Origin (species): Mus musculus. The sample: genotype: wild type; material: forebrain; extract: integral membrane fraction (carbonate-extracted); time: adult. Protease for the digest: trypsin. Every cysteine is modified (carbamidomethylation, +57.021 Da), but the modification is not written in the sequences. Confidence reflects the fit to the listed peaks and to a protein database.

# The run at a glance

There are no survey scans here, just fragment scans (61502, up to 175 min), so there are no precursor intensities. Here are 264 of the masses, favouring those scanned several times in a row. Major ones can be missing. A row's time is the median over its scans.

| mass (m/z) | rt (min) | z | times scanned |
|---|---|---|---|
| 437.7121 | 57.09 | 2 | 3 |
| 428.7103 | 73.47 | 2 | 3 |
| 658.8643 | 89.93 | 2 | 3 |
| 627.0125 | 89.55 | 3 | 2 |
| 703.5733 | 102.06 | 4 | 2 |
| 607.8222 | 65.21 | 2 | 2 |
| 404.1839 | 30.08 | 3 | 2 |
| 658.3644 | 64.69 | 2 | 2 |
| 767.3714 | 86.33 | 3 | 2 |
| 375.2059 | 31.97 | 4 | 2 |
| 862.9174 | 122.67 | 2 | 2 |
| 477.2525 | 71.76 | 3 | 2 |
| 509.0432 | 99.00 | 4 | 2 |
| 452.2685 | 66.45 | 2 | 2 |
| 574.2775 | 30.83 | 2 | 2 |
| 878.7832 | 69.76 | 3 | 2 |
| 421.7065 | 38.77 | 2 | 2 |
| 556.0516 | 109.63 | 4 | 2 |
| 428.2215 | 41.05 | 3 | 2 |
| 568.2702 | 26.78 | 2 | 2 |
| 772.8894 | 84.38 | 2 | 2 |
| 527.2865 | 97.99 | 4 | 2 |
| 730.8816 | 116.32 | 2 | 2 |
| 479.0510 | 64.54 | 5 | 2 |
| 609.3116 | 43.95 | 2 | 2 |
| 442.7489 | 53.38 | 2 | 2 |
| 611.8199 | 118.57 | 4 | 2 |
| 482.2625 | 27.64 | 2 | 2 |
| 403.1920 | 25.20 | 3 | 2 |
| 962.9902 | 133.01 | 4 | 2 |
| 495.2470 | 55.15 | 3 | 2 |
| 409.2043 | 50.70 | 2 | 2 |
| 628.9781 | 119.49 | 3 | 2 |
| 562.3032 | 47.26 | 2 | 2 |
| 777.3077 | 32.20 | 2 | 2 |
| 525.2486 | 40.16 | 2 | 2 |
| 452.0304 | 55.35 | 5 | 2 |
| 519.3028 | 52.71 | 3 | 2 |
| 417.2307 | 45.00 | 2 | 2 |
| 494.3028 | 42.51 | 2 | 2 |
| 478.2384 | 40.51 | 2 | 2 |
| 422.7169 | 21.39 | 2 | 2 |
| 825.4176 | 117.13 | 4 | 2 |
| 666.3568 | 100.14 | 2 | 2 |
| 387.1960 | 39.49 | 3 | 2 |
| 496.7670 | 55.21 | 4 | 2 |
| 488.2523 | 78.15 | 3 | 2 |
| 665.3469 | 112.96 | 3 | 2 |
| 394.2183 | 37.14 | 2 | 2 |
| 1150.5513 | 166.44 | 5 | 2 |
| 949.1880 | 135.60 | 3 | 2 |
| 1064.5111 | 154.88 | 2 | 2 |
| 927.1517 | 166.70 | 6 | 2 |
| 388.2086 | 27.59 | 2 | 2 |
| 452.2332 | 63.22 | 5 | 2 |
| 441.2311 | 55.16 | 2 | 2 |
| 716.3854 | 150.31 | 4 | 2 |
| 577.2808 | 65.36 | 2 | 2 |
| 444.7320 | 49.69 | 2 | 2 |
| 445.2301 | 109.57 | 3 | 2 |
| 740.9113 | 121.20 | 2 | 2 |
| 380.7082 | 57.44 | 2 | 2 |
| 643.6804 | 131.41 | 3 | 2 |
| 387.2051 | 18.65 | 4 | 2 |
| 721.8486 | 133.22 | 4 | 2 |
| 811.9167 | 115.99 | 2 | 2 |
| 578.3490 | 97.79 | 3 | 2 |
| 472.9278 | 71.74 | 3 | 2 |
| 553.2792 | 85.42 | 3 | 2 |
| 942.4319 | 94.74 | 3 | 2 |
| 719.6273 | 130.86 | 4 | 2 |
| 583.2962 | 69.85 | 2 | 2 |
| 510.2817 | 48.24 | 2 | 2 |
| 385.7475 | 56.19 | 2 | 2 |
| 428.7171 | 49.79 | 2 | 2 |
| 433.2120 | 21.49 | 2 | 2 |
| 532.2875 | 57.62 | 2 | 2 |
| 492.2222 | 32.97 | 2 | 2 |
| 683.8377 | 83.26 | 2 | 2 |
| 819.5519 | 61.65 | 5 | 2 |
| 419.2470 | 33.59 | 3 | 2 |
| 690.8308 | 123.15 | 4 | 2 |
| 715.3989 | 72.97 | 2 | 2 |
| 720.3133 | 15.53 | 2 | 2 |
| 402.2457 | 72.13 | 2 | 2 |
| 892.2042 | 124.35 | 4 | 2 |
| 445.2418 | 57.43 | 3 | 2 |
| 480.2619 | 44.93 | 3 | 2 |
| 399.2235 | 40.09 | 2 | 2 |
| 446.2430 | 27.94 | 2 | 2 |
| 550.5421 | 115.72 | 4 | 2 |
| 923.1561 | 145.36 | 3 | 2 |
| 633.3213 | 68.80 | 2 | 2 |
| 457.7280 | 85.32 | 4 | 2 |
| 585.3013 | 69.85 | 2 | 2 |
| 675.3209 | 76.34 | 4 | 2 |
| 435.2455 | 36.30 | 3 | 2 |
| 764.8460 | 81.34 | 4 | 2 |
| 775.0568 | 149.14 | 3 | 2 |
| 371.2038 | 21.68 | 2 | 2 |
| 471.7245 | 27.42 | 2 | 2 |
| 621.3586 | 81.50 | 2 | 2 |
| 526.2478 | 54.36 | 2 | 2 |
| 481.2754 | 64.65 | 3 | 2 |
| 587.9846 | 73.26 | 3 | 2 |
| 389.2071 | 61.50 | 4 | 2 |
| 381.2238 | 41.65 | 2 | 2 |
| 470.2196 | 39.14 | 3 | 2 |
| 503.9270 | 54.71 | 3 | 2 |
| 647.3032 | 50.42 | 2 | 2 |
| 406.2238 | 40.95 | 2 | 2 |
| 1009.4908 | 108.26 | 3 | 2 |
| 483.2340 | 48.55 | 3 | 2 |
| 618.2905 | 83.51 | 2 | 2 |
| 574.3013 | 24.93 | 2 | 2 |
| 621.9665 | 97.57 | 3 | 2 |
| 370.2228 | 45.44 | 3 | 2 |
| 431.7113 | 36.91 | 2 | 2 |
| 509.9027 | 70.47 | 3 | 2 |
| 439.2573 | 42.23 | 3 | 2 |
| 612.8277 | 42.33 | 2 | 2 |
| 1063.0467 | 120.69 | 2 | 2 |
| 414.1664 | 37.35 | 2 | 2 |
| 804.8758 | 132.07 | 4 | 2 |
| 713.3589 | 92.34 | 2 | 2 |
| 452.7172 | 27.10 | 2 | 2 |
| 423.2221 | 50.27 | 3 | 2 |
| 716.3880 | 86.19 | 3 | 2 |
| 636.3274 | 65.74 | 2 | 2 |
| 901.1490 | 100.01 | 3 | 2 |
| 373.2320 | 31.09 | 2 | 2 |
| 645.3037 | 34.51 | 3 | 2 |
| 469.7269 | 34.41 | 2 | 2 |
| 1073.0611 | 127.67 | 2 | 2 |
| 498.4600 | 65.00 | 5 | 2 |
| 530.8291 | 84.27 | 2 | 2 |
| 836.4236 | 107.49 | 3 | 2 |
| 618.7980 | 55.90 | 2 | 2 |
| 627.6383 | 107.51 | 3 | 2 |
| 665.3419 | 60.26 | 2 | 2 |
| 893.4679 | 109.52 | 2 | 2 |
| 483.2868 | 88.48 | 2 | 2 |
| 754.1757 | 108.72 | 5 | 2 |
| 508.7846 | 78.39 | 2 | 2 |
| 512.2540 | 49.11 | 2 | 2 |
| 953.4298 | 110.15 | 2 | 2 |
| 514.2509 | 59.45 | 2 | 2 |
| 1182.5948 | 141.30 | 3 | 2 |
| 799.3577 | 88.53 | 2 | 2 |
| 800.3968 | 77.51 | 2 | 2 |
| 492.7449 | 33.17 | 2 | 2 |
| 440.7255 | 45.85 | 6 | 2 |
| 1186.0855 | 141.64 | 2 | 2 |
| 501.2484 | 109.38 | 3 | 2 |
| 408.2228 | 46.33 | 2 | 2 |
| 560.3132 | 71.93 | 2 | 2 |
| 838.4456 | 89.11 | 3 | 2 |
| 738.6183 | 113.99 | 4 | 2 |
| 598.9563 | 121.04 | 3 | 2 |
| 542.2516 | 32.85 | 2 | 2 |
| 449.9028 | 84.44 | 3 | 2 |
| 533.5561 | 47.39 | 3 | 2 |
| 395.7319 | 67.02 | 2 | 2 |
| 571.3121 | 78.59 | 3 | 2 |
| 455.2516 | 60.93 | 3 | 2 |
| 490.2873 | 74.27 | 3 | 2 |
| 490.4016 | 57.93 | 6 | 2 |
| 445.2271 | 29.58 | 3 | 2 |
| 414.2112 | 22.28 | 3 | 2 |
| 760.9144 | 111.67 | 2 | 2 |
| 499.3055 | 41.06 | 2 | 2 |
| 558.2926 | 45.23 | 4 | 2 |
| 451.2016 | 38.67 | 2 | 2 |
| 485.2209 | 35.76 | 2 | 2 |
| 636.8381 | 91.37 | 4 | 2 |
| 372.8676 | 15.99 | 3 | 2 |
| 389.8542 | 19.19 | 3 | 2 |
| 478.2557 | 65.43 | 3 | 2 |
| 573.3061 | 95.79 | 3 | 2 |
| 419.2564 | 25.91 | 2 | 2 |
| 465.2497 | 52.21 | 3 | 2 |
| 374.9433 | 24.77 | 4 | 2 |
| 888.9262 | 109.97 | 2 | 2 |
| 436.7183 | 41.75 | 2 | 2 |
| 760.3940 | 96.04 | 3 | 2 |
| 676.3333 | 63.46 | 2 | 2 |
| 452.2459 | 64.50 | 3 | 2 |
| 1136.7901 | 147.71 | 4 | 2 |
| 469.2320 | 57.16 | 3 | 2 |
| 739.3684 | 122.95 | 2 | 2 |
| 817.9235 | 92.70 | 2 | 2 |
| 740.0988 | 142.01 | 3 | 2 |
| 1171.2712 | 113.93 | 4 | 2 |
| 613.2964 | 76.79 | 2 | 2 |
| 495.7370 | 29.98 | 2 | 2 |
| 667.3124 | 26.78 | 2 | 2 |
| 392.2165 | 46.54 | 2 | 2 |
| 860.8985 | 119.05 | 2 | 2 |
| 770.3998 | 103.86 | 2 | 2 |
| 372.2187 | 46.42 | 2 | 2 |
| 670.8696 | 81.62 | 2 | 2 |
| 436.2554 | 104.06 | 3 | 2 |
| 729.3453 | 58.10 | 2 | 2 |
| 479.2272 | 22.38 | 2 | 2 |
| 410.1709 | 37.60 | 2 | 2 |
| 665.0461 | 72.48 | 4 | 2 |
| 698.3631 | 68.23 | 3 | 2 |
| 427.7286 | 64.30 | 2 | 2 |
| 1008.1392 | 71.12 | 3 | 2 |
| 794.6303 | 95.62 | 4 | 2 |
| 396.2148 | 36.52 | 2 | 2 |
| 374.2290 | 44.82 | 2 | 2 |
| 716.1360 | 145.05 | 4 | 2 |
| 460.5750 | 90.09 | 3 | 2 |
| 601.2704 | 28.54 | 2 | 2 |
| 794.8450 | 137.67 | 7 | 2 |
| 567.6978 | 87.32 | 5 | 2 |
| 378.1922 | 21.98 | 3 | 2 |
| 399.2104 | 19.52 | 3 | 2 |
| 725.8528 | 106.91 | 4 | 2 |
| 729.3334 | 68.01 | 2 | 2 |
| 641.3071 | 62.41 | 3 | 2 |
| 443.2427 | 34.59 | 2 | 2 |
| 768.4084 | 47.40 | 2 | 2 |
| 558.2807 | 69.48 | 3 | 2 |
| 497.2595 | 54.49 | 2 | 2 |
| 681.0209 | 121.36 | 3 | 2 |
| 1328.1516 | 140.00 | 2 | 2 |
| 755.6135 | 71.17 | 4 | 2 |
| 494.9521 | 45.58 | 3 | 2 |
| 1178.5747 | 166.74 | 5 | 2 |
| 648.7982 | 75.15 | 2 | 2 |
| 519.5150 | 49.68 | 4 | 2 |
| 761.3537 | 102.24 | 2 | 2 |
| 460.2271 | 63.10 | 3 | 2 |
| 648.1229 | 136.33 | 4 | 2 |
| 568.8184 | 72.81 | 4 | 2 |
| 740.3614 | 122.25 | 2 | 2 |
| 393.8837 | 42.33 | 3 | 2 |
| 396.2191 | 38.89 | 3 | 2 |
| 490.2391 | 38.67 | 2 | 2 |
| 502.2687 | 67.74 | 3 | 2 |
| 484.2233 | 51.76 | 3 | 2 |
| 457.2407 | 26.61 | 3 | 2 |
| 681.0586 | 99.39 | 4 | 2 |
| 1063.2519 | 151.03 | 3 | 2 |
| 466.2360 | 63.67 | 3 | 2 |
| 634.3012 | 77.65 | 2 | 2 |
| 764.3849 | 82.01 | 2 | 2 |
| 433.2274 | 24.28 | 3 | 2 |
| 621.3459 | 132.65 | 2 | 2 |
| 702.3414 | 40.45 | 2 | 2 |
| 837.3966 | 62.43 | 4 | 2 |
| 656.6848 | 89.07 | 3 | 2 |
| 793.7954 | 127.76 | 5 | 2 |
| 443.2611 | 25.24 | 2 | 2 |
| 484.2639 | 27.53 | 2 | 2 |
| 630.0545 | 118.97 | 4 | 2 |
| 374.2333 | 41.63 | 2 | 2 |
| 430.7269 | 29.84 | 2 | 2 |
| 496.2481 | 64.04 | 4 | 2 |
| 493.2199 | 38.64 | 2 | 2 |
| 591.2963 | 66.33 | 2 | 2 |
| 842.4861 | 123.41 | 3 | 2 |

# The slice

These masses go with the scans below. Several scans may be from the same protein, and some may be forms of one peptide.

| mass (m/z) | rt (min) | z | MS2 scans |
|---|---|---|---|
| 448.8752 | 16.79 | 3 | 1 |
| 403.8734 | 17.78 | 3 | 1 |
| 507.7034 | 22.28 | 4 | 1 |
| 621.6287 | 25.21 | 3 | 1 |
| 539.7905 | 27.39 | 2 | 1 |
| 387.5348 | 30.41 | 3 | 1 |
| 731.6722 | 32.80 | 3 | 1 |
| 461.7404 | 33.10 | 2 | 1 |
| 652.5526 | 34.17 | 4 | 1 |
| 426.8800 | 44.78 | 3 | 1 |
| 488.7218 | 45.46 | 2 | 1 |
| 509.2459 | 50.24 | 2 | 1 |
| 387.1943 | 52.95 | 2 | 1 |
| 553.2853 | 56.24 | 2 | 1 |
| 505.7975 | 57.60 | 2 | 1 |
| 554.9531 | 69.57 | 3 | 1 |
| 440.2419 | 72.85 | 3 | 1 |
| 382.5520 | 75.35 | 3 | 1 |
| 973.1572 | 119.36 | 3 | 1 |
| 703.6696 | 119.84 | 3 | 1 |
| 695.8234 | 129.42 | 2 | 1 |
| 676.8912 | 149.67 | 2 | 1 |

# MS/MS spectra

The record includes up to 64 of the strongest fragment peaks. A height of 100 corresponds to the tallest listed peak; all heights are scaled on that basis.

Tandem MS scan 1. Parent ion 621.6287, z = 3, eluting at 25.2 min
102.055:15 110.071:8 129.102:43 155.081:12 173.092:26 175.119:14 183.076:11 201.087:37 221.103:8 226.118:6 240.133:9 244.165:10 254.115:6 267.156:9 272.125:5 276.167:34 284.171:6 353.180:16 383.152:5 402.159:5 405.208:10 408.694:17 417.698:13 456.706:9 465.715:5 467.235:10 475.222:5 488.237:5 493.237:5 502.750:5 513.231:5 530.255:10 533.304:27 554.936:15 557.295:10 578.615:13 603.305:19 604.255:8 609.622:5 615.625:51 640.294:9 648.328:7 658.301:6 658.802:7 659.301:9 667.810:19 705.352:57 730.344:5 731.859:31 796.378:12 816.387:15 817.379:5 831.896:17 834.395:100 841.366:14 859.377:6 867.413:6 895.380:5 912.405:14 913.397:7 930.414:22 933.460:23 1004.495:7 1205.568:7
Suggested sequence: EAAEKESNAVEGDKETR (99%)
Peak labels: y7 = 834.40, y6 = 705.35, parent-H2O+++ = 615.63, b2 = 201.09, y2 = 276.17, y13++ = 731.86, y4 = 533.30, a2 = 173.09, y8 = 933.46, b9 = 930.41, y12++ = 667.81, y7-H2O++ = 408.69, y15++ = 831.90, y6++ = 353.18, y15+++ = 554.94, y7-H2O = 816.39, a1 = 102.06, b9-H2O = 912.41, y1 = 175.12, b8-H2O = 841.37, y7++ = 417.70, y16+++ = 578.62, y14++ = 796.38, b2-H2O = 183.08, y8++ = 467.24, y3 = 405.21, y4++ = 267.16, b6-H2O = 640.29, y12-NH3++ = 659.30, b9-H2O++ = 456.71, y9 = 1004.50, y11 = 1205.57, y5 = 648.33, y12-H2O++ = 658.80, b9-NH3 = 913.40, b3-H2O = 254.12, b8 = 859.38, y16++ = 867.41, b6 = 658.30, b9++ = 465.72, y9++ = 502.75, int ESNA = 402.16, b3 = 272.13, b4-H2O = 383.15

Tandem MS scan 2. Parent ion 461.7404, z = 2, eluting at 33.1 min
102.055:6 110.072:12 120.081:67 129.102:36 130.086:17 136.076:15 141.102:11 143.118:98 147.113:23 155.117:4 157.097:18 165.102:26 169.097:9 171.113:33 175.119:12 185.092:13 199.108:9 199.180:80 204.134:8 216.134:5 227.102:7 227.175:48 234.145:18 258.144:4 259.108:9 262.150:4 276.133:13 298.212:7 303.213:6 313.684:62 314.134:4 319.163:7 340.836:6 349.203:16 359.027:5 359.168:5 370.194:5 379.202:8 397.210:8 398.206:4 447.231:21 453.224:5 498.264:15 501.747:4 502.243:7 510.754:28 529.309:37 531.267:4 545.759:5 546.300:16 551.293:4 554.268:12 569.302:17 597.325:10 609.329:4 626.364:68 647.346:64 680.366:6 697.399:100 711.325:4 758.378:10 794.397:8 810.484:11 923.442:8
Suggested sequence: FQTVANSR (99%)
Peak labels: imm(F) = 120.08, y6 = 647.35, y4 = 447.23, y5 = 546.30, b2 = 276.13, y1 = 175.12, y7-NH3 = 758.38, b2-NH3 = 259.11, y7-H2O++ = 379.20, parent-NH3++ = 453.22, b3-H2O = 359.17, y2 = 262.15

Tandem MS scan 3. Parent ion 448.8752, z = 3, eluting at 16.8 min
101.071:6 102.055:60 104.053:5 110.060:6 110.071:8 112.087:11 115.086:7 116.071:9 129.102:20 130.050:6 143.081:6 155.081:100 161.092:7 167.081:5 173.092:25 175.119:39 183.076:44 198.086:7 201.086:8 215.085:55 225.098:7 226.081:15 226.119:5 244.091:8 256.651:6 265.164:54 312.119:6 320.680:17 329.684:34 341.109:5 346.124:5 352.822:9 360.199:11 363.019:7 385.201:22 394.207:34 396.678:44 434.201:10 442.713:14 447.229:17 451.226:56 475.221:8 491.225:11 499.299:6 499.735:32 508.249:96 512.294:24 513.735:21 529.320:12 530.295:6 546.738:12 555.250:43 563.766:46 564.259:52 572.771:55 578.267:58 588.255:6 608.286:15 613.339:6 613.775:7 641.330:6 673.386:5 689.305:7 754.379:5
Suggested sequence: EAENNEEPTRR (99%)
Peak labels: y8++ = 508.25, a1 = 102.06, y7++ = 451.23, y9++ = 572.77, y4++ = 265.16, y9-NH3++ = 564.26, y9-H2O++ = 563.77, b2-H2O = 183.08, y1 = 175.12, y5++ = 329.68, y6++ = 394.21, y8-NH3++ = 499.74, a2 = 173.09, y4-NH3 = 512.29, y6-H2O++ = 385.20, y5-H2O++ = 320.68, int EN-H2O = 226.08, y10++ = 608.29, y7-NH3++ = 442.71, y4 = 529.32, imm(R-NH3) = 112.09, b2 = 201.09, int EN = 244.09, y5-NH3 = 641.33, b3-H2O = 312.12, y4-NH3++ = 256.65

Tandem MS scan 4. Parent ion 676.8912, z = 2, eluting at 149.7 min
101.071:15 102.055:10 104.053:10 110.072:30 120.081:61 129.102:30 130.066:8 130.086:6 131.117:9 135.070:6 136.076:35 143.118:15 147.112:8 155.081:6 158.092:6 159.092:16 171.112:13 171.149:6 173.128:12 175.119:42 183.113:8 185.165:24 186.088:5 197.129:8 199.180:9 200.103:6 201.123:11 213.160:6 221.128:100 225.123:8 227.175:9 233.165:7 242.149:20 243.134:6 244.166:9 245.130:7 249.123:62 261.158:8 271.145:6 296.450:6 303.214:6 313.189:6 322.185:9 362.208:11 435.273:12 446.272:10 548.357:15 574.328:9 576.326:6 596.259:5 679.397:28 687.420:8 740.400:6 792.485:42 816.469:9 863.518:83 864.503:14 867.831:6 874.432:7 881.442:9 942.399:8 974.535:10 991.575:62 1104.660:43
Suggested sequence: TFLQALMLLFR (99%)
Peak labels: a2 = 221.13, y7 = 863.52, b2 = 249.12, y8 = 991.58, imm(F) = 120.08, y9 = 1104.66, y1 = 175.12, y6 = 792.49, y5 = 679.40, int LQ = 242.15, imm(Q) = 101.07, y4 = 548.36, y3 = 435.27, b3 = 362.21, imm(M) = 104.05, y2 = 322.19, int LL-CO = 199.18, int LL = 227.18, int FL = 261.16, int FL-CO = 233.17, y1-NH3 = 158.09, int QA = 200.10, int LQA = 313.19

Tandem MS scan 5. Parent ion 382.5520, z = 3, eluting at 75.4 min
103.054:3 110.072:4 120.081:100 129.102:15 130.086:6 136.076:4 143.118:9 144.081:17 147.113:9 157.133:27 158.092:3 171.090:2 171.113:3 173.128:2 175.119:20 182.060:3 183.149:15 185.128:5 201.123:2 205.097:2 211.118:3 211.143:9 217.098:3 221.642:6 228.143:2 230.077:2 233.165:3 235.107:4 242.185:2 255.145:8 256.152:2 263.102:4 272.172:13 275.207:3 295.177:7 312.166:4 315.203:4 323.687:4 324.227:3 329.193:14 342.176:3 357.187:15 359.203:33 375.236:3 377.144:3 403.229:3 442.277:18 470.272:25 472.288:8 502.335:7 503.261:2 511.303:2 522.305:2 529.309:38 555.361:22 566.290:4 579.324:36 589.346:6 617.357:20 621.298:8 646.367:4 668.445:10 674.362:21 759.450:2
Suggested sequence: ARELFGLSPR (99%)
Peak labels: imm(F) = 120.08, y5 = 529.31, y3 = 359.20, b4 = 470.27, b6 = 674.36, y1 = 175.12, a4 = 442.28, b3 = 357.19, a3 = 329.19, y2 = 272.17, int GL-CO = 143.12, y4 = 472.29, y2-NH3 = 255.15, a6 = 646.37, y1-NH3 = 158.09, b2-NH3 = 211.12, y3-NH3 = 342.18, int GL = 171.11, b2 = 228.14, int LS = 201.12, int LS-CO = 173.13, y5-H2O++ = 256.15, int FG = 205.10, y5-H2O = 511.30

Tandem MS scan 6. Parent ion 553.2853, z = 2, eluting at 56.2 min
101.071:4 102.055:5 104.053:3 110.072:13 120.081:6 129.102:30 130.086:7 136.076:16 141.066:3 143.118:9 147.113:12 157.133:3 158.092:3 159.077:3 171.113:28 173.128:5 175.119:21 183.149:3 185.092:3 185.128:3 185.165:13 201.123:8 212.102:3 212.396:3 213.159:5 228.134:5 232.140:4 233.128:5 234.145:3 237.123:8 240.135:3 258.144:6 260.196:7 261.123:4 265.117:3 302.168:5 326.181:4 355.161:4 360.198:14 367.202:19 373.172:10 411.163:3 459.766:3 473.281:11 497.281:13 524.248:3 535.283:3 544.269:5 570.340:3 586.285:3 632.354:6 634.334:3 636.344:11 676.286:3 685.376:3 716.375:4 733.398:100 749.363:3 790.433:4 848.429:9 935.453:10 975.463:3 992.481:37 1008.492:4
Suggested sequence: IGSDPYLGQR (99%)
Peak labels: y6 = 733.40, y9 = 992.48, b2 = 171.11, y1 = 175.12, y6++ = 367.20, imm(Y) = 136.08, y3 = 360.20, y5 = 636.34, y4 = 473.28, y8 = 935.45, b4 = 373.17, y7 = 848.43, a2 = 143.12, b3 = 258.14, int PY-CO = 233.13, y6-NH3 = 716.38, int PY = 261.12, b4-H2O = 355.16, imm(Q) = 101.07, b3-H2O = 240.14, y1-NH3 = 158.09, y9-NH3 = 975.46

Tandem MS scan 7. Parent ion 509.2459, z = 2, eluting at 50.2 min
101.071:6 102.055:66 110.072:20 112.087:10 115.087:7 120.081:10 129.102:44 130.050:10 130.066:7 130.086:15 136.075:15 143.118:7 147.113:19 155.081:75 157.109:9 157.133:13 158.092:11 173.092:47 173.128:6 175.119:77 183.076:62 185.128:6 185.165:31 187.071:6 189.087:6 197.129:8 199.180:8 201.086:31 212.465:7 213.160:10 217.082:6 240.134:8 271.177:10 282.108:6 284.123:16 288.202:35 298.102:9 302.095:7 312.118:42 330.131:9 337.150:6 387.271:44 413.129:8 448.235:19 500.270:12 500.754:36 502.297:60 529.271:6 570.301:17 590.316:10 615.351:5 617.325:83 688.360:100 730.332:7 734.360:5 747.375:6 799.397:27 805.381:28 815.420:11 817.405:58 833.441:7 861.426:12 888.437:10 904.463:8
Suggested sequence: EAEADDVLR (99%)
Peak labels: y6 = 688.36, y5 = 617.33, y1 = 175.12, a1 = 102.06, b2-H2O = 183.08, y4 = 502.30, y7 = 817.41, a2 = 173.09, y3 = 387.27, b3-H2O = 312.12, y2 = 288.20, int VL-CO = 185.17, b2 = 201.09, y7-H2O = 799.40, y1-NH3 = 158.09, y8 = 888.44, y2-NH3 = 271.18, int VL = 213.16, imm(R-NH3) = 112.09, y1-H2O = 157.11, b3 = 330.13, int ADD = 302.10, int AD = 187.07

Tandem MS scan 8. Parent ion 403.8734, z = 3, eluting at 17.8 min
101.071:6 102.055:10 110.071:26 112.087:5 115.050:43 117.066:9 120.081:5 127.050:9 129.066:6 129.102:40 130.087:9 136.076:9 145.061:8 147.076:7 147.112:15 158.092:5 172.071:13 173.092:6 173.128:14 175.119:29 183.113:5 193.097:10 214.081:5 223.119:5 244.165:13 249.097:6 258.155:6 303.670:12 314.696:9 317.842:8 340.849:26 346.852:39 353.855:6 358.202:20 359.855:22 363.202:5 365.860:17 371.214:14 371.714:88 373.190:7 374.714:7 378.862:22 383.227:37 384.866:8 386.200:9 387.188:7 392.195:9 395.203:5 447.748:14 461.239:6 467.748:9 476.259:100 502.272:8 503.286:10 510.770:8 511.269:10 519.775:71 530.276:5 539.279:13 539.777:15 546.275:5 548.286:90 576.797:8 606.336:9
Suggested sequence: GGGSGEHLRPSR (99%)
Peak labels: y8++ = 476.26, y10++ = 548.29, y9++ = 519.78, b2 = 115.05, y9+++ = 346.85, y6++ = 383.23, y1 = 175.12, imm(H) = 110.07, y10+++ = 365.86, y10-NH3++ = 539.78, y7++ = 447.75, b3 = 172.07, y10-H2O++ = 539.28, y9-H2O++ isotope = 511.27, imm(E) = 102.06, y8-NH3++ = 467.75, int GS-CO = 117.07, int GS-H2O = 127.05, y5++ = 314.70, y9-H2O++ = 510.77, int GS = 145.06, y11+++ = 384.87, y11++ = 576.80, y6-NH3++ = 374.71, y4++ = 258.16, imm(R-NH3) = 112.09, y1-NH3 = 158.09

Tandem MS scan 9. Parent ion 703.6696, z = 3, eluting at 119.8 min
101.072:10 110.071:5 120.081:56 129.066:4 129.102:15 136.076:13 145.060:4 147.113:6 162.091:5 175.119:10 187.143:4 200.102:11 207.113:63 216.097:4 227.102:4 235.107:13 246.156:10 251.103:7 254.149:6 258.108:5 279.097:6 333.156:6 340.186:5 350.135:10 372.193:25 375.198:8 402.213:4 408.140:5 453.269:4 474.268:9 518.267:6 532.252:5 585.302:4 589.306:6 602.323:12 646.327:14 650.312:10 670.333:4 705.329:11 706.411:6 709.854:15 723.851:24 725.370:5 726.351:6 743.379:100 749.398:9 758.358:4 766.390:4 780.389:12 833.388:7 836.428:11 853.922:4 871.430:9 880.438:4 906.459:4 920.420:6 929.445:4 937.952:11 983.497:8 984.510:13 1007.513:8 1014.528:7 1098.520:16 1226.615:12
Suggested sequence: SFDYEQIKDFSFQVEAR (99%)
Peak labels: a2 = 207.11, imm(F) = 120.08, y9 = 1098.52, imm(Y) = 136.08, b2 = 235.11, y5 = 602.32, y10 = 1226.62, y15++ = 937.95, y7 = 836.43, y1 = 175.12, y2 = 246.16, b3 = 350.14, imm(Q) = 101.07, y14-H2O++ = 871.43, y4 = 474.27, y6 = 749.40, y8 = 983.50, y3 = 375.20, int DY-CO = 251.10, int DY = 279.10, int DYE = 408.14, int EQ = 258.11, y14++ = 880.44, y15-NH3++ = 929.45, y5-NH3 = 585.30

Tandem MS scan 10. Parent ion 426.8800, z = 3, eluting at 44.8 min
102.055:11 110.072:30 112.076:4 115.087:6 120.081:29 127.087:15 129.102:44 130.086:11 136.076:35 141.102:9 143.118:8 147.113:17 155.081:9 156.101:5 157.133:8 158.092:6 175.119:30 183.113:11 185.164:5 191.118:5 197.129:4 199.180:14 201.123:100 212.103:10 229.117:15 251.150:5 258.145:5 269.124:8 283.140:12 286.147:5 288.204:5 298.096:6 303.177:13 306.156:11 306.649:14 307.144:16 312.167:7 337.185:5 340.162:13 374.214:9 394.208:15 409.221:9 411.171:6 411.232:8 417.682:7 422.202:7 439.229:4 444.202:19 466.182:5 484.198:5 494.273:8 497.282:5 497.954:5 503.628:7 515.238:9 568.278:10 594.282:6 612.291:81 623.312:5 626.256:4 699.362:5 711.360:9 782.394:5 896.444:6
Suggested sequence: DLGPNAVPAHCK (99%)
Peak labels: a2 = 201.12, y5 = 612.29, y1-H2O = 129.10, imm(H) = 110.07, y3 = 444.20, y1 = 147.11, y2 = 307.14, int GP-CO = 127.09, b2 = 229.12, y5++ = 306.65, int GPNA = 340.16, int PNA = 283.14, int PAH = 306.16, y1-NH3 = 130.09, int PN = 212.10, b6 = 568.28, y4 = 515.24, y6 = 711.36, int GP = 155.08, int GPN = 269.12, int HC = 298.10, y8 = 896.44, y7 = 782.39, a3 = 258.15, int VP = 197.13

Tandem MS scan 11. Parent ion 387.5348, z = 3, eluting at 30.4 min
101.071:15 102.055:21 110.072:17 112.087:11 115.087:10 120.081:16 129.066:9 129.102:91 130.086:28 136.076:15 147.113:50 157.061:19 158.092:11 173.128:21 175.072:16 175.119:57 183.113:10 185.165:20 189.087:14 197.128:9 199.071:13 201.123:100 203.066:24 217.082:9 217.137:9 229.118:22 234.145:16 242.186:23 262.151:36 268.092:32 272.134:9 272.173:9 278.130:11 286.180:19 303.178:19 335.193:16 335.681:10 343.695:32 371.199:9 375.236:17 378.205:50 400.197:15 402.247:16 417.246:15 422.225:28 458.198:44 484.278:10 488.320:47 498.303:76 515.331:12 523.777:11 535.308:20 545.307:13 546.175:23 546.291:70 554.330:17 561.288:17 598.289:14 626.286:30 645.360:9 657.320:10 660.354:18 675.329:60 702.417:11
Suggested sequence: DRGEPALSTSK (99%)
Peak labels: y1-H2O = 129.10, y1 = 147.11, b4 = 458.20, b6 = 626.29, y4 = 422.23, y1-NH3 = 130.09, imm(E) = 102.06, y5 = 535.31, y2 = 234.15, y3 = 335.19, b5++ = 278.13, imm(R-NH3) = 112.09, b2 = 272.13

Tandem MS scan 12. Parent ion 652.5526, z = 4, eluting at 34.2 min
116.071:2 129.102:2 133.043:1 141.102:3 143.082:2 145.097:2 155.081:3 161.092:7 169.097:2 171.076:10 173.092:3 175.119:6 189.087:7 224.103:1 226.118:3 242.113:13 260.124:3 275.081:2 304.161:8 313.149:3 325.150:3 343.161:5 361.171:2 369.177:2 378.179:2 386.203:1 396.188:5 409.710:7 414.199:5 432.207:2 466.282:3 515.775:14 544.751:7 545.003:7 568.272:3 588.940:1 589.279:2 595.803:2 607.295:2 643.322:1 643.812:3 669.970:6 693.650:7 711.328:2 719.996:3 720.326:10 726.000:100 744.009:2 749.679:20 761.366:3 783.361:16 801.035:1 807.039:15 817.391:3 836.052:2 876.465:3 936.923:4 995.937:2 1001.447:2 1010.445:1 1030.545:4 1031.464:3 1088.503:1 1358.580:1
Suggested sequence: TSATAPAGGEQDRTESTETGAREER (99%)
Peak labels: y20+++ = 726.00, y21+++ = 749.68, y22+++ = 783.36, y23+++ = 807.04, b3-H2O = 242.11, b2-H2O = 171.08, y2 = 304.16, b2 = 189.09, a2 = 161.09, y19+++ = 693.65, y7++ = 409.71, y1 = 175.12, y18+++ = 669.97, b4-H2O = 343.16, b5-H2O = 414.20, int AT-H2O = 155.08, int AT = 173.09, y13++ = 761.37, b3 = 260.12, y10++ = 568.27, int AP-CO = 141.10, int PAG = 226.12, y18-NH3++ = 995.94, int AT-CO = 145.10, b4 = 361.17, int AP = 169.10, y15+++ isotope = 589.28, b5 = 432.21, y24+++ = 836.05, y15+++ = 588.94, y20++ = 1088.50

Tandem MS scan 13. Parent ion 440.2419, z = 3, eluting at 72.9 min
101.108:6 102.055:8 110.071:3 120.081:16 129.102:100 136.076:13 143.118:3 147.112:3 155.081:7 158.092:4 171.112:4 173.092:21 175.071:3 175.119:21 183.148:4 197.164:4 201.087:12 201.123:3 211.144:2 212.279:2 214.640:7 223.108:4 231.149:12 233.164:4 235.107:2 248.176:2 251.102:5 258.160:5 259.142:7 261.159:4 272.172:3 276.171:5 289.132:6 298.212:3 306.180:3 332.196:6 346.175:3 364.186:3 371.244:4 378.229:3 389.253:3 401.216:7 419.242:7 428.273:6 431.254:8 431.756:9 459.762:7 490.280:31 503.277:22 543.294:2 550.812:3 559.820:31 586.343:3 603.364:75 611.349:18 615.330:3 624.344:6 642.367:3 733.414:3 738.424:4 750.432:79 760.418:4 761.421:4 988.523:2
Suggested sequence: AELSYLVDRPR (99%)
Peak labels: y9++ = 559.82, y8++ = 503.28, y1 = 175.12, a2 = 173.09, imm(Y) = 136.08, b2 = 201.09, imm(E) = 102.06, y7++ = 459.76, y3++ = 214.64, y3 = 428.27, y10++ = 624.34, y6-NH3 = 738.42, y1-NH3 = 158.09, y6++ = 378.23, y10-H2O++ = 615.33, y9-H2O++ = 550.81, y5 = 642.37, y2 = 272.17, int LSY-H2O = 346.18, int LSY = 364.19, y8-NH3 = 988.52, y4 = 543.29

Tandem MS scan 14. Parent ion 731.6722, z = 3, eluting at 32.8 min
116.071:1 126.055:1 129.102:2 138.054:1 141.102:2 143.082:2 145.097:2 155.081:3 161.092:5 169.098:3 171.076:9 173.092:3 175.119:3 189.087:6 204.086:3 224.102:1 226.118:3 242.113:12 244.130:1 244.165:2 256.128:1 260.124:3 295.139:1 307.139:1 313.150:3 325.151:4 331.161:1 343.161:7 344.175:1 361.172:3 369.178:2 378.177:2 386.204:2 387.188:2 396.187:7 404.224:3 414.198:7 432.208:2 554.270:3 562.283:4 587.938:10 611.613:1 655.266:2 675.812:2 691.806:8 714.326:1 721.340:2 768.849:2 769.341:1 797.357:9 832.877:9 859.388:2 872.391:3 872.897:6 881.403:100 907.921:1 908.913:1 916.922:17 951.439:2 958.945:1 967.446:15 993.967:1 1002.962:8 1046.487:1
Against scan 12, this peptide measures about 414.19 Da lighter. Shared peaks include scan 12's b2, b3, b4, b5 and y1. Moved by the same mass, divided by the ion's charge: that scan's y13++ to 554.27 (y10++ here), y20++ to 881.40 (y17++ here).
Suggested sequence: TSATAPAGGEQDRTESTETGAR (99%)
Peak labels: y17++ = 881.40, y18++ = 916.92, y19++ = 967.45, b3-H2O = 242.11, y15++ = 797.36, b2-H2O = 171.08, y16++ = 832.88, y20++ = 1002.96, b5-H2O = 414.20, b4-H2O = 343.16, b2 = 189.09, y17-NH3++ = 872.90, a2 = 161.09, y17-H2O++ = 872.39, b3 = 260.12, y10++ = 554.27, y4 = 404.22, int AT = 173.09, y1 = 175.12, b4 = 361.17, int PAG = 226.12, int AP = 169.10, int AT-H2O = 155.08, y14++ = 768.85, y12++ = 675.81, y9 = 951.44, b5 = 432.21, int AT-CO = 145.10, y7 = 721.34, int AP-CO = 141.10, y21++ = 1046.49, y18-H2O++ = 907.92, int SATA = 331.16, int ATA = 244.13, y20-H2O++ = 993.97

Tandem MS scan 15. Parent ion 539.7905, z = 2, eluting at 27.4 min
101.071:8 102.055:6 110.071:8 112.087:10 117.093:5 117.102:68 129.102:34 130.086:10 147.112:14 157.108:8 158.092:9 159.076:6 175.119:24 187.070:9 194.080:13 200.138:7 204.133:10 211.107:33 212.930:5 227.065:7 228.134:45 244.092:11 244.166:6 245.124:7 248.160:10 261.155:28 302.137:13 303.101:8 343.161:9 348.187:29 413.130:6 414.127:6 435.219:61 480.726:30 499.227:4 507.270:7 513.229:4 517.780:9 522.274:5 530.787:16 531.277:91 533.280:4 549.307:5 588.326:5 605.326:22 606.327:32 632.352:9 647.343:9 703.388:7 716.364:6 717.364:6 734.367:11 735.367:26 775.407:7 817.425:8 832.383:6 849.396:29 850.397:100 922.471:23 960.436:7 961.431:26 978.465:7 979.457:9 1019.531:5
Suggested sequence: RFQTVANSR (99%)
Peak labels: parent-NH3++ = 531.28, y1 = 175.12, y8 = 922.47, parent-H2O++ = 530.79, imm(R-NH3) = 112.09, b5 = 632.35, y6 = 647.34, y1-NH3 = 158.09, y1-H2O = 157.11, imm(Q) = 101.07, b7 = 817.43, b6 = 703.39, y2-NH3 = 245.12, y7 = 775.41, b4 = 533.28
Looks chimeric with: VQDEGISSGGK/2 at m/z 538.76, with y1 = 147.11, y2 = 204.13, b2 = 228.13, y3 = 261.16, b3 = 343.16, y4 = 348.19, y5 = 435.22, y7 = 605.33, y8 = 734.37, y9 = 849.40

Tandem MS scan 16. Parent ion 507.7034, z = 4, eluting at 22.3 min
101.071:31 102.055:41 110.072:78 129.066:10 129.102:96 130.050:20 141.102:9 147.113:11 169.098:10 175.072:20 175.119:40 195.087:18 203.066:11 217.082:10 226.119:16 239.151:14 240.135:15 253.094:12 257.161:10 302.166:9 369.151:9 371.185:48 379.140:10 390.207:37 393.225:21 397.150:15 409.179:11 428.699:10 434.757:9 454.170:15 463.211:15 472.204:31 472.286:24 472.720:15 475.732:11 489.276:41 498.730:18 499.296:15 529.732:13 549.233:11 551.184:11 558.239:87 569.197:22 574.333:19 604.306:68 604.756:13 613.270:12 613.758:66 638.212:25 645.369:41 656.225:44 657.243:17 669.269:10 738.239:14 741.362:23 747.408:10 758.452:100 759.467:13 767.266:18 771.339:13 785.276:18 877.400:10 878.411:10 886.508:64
Suggested sequence: DSGHGDSEQGDSDHDVTNR (99%)
Peak labels: y10++ = 558.24, imm(H) = 110.07, y5 = 604.31, y11-NH3++ = 613.76, y6++ = 371.19, b7 = 656.23, imm(E) = 102.06, y4 = 489.28, y1 = 175.12, y3 = 390.21, imm(Q) = 101.07, b7-H2O = 638.21, y6 = 741.36, b6 = 569.20, a2 = 175.07, int GH = 195.09, b8 = 785.28, b8-H2O = 767.27, y8-H2O++ = 463.21, b4 = 397.15, b5 = 454.17, y9++ = 529.73, y11-H2O++ = 613.27, int DH = 253.09, b6-H2O = 551.18, y10-H2O++ = 549.23, b2 = 203.07, y7++ = 428.70, b4-H2O = 379.14, int SE = 217.08, a4 = 369.15

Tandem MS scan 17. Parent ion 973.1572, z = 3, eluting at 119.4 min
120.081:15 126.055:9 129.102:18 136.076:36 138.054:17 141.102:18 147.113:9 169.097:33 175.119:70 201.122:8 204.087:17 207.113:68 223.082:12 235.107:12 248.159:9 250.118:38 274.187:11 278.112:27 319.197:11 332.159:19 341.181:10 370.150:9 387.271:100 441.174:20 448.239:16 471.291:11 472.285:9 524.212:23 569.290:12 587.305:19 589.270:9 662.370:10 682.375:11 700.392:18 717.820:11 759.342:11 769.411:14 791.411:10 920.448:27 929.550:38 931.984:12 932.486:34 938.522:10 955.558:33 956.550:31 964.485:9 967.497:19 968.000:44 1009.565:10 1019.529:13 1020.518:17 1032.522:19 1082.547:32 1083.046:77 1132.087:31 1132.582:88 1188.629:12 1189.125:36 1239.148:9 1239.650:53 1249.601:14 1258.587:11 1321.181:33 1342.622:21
Suggested sequence: NYYTIVTEAPLDREAGDSYTLTVVAR (90%)
Peak labels: y20++ isotope = 1083.05, y1 = 175.12, y18++ isotope = 968.00, a2 = 250.12, imm(Y) = 136.08, y20++ = 1082.55, y21++ = 1132.09, b2 = 278.11, b4-H2O = 524.21, b3 = 441.17, y18++ = 967.50, y14++ = 769.41, y22++ = 1188.63, y17++ = 931.98, y9 = 1009.57, y23++ = 1239.15
Looks chimeric with: SFPAYYTSHVQEEQTEVEETIEATK/3 at m/z 972.79, with y1 = 147.11, b2 = 235.11, y2 = 248.16, y3 = 319.20, b3 = 332.16, y4 = 448.24, y6 = 662.37, y7 = 791.41, y9 = 1019.53

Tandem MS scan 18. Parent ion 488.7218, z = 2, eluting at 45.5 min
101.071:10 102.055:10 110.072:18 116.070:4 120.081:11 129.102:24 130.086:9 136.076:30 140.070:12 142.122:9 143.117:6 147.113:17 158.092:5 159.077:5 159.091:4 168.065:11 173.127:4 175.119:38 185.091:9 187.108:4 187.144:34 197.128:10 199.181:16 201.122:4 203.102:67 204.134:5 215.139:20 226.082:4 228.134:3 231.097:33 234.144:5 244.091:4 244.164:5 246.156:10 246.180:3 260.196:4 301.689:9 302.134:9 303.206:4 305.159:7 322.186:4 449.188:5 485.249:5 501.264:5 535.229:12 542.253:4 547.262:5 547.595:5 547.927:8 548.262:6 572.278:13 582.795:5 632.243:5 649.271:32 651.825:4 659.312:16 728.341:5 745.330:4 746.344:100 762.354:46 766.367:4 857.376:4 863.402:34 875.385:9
Suggested sequence: TESSSYFR (99%)
Peak labels: y6 = 746.34, a2 = 203.10, y1 = 175.12, b2 = 231.10, imm(Y) = 136.08, y5 = 659.31, y4 = 572.28, imm(F) = 120.08, imm(E) = 102.06, y7 = 875.39, y2-NH3 = 305.16, y3 = 485.25, y1-NH3 = 158.09, y7-H2O = 857.38, y2 = 322.19

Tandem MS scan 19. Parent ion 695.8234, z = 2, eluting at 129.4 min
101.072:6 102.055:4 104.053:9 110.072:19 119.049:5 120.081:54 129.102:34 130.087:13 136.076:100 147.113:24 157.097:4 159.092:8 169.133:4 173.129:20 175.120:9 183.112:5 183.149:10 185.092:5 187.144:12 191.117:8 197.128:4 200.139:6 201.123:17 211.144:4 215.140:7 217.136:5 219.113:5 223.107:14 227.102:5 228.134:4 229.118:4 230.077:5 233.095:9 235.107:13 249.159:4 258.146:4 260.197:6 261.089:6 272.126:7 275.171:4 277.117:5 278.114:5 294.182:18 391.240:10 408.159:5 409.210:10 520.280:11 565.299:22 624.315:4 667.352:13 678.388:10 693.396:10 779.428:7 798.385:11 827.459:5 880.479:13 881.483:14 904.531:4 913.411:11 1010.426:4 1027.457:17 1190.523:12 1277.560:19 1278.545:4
Suggested sequence: ISYNDMFEMLK (99%)
Peak labels: imm(Y) = 136.08, imm(F) = 120.08, y1-H2O = 129.10, y1 = 147.11, a2 = 173.13, y10 = 1277.56, b2 = 201.12, y8 = 1027.46, y5 = 667.35, y1-NH3 = 130.09, y9 = 1190.52, y7 = 913.41, y6 = 798.39, y4 = 520.28, y3 = 391.24, imm(M) = 104.05, int EM-CO = 233.10, int EM = 261.09, y2 = 260.20, int MFE = 408.16, int YN = 278.11, int FE = 277.12, b2-H2O = 183.11, int ND = 230.08, imm(E) = 102.06, y8-NH3 = 1010.43
Looks chimeric with: FADNTFSGSYITTIGVDFK/3 at m/z 695.01, with b2 = 219.11, y2 = 294.18, y3 = 409.21, y5 = 565.30, y7 = 779.43, y8 = 880.48

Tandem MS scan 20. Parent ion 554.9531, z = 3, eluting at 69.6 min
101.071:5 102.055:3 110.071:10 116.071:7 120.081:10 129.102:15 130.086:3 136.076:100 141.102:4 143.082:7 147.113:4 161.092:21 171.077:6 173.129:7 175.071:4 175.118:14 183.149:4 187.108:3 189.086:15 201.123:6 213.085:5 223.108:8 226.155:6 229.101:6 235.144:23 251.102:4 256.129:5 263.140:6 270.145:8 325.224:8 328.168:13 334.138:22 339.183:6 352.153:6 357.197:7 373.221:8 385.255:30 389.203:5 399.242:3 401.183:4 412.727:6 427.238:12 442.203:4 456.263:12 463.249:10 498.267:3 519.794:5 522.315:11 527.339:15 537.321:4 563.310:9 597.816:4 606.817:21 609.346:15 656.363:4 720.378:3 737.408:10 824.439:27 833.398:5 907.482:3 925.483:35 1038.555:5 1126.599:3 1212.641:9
Suggested sequence: TSYVSSLTSQSHPLR (99%)
Peak labels: imm(Y) = 136.08, y8 = 925.48, y3 = 385.26, y7 = 824.44, int YV-CO = 235.14, b3-H2O = 334.14, y11++ = 606.82, a2 = 161.09, y5 = 609.35, b2 = 189.09, y1 = 175.12, y4 = 522.32, imm(H) = 110.07, y6 = 737.41, y8++ = 463.25, y10++ = 563.31, y11 = 1212.64, int SY-CO = 223.11, int SL-CO = 173.13, y7++ = 412.73, int YV = 263.14, b3 = 352.15, b2-H2O = 171.08, int SL = 201.12, int SSLT = 389.20, y9++ = 519.79, imm(Q) = 101.07, y9 = 1038.56, int SY = 251.10, y12++ = 656.36, int SS = 175.07, y11-H2O++ = 597.82, y6-NH3 = 720.38, int VS = 187.11, y8-H2O = 907.48

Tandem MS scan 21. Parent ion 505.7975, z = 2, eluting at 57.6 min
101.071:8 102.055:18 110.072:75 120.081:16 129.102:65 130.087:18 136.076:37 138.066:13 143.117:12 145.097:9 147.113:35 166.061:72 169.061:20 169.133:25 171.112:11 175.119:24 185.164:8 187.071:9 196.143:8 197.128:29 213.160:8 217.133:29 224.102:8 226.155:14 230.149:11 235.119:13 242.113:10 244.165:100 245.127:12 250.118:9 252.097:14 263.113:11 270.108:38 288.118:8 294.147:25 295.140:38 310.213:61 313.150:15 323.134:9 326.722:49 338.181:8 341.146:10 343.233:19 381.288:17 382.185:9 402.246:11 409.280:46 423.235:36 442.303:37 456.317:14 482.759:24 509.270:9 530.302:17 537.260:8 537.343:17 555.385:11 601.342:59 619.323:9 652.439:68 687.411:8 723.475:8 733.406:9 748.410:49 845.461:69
Suggested sequence: EGTAPVLVPK (99%)
Peak labels: y2 = 244.17, y6 = 652.44, y1-H2O = 129.10, int PVL = 310.21, y6++ = 326.72, int PVLV = 409.28, b3-H2O = 270.11, y1 = 147.11, b2-H2O = 169.06, y3 = 343.23, y1-NH3 = 130.09, a1 = 102.06, y4 = 456.32, y2-H2O = 226.16, y5 = 555.39, b4-H2O = 341.15, b2 = 187.07, y7 = 723.48, b6-H2O = 537.26, b3 = 288.12

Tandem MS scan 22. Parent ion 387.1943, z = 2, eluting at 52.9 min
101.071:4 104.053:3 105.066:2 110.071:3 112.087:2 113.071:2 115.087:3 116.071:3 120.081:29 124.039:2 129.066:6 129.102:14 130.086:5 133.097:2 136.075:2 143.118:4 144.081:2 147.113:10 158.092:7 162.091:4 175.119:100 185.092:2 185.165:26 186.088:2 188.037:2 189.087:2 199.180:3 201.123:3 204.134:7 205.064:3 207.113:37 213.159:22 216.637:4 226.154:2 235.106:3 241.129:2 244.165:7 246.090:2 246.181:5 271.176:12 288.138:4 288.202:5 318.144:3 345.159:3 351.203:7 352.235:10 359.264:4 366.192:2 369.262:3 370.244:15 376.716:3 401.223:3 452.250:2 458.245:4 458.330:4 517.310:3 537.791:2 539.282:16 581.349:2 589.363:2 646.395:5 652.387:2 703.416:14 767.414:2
Suggested sequence: SFSTFGK (98%)
Peak labels: a2 = 207.11, imm(F) = 120.08, y5 = 539.28, y1-H2O = 129.10, y1 = 147.11, y3 = 351.20, y2 = 204.13, y1-NH3 = 130.09, b2 = 235.11, y4 = 452.25
Looks chimeric with: AGGMVLVK/2 at m/z 387.73, with b2 = 129.07, b3 = 186.09, y2 = 246.18, y3 = 359.26, y4 = 458.33, y6 = 646.40, y7 = 703.42

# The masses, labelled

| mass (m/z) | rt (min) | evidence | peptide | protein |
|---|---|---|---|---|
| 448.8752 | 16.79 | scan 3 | EAENNEEPTRR | Cacna1b |
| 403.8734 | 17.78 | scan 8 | GGGSGEHLRPSR | Pcdh10 |
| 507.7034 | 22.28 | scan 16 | DSGHGDSEQGDSDHDVTNR | Pcdh10 |
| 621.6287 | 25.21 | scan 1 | EAAEKESNAVEGDKETR | Cacna1b |
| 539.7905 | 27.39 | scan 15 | RFQTVANSR | Pcdh10 |
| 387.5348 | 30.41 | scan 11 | DRGEPALSTSK | Pcdh10 |
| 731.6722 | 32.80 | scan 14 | TSATAPAGGEQDRTESTETGAR | Cacna1b |
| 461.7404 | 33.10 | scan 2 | FQTVANSR | Pcdh10 |
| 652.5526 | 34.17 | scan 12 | TSATAPAGGEQDRTESTETGAREER | Cacna1b |
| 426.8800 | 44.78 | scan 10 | DLGPNAVPAHCK | Pcdh10 |
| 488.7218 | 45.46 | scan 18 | TESSSYFR | Cacna1b |
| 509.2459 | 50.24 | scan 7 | EAEADDVLR | Cacna1b |
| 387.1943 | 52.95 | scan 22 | SFSTFGK | Pcdh10 |
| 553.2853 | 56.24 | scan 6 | IGSDPYLGQR | Cacna1b |
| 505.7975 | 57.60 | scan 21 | EGTAPVLVPK | Cacna1b |
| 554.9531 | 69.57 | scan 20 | TSYVSSLTSQSHPLR | Cacna1b |
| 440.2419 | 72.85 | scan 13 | AELSYLVDRPR | Pcdh10 |
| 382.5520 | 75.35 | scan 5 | ARELFGLSPR | Pcdh10 |
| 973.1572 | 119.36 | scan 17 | NYYTIVTEAPLDREAGDSYTLTVVAR | Pcdh10 |
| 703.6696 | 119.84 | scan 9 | SFDYEQIKDFSFQVEAR | Pcdh10 |
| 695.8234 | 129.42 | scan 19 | ISYNDMFEMLK | Cacna1b |
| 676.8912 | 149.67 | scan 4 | TFLQALMLLFR | Cacna1b |

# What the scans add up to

- Scans 1, 3, 4, 6, 7, 12, 14, 18, 19, 20 and 21: 11 peptides of Voltage-dependent N-type calcium channel subunit alpha-1B (Cacna1b, O55017). These scans cover residues 458-465, 860-884, 939-948, 964-974, 991-1007, 1099-1107, 1631-1641, 1735-1745, 2242-2251 and 2282-2296 of its 2327 residues.
- Scans 2, 5, 8, 9, 10, 11, 13, 15, 16, 17 and 22: 11 peptides of MKIAA1400 protein (Pcdh10, Q80TE2). These scans cover residues 110-118, 355-364, 390-401, 469-505, 588-604, 751-762, 941-951, 968-986 and 1057-1063 of its 1098 residues.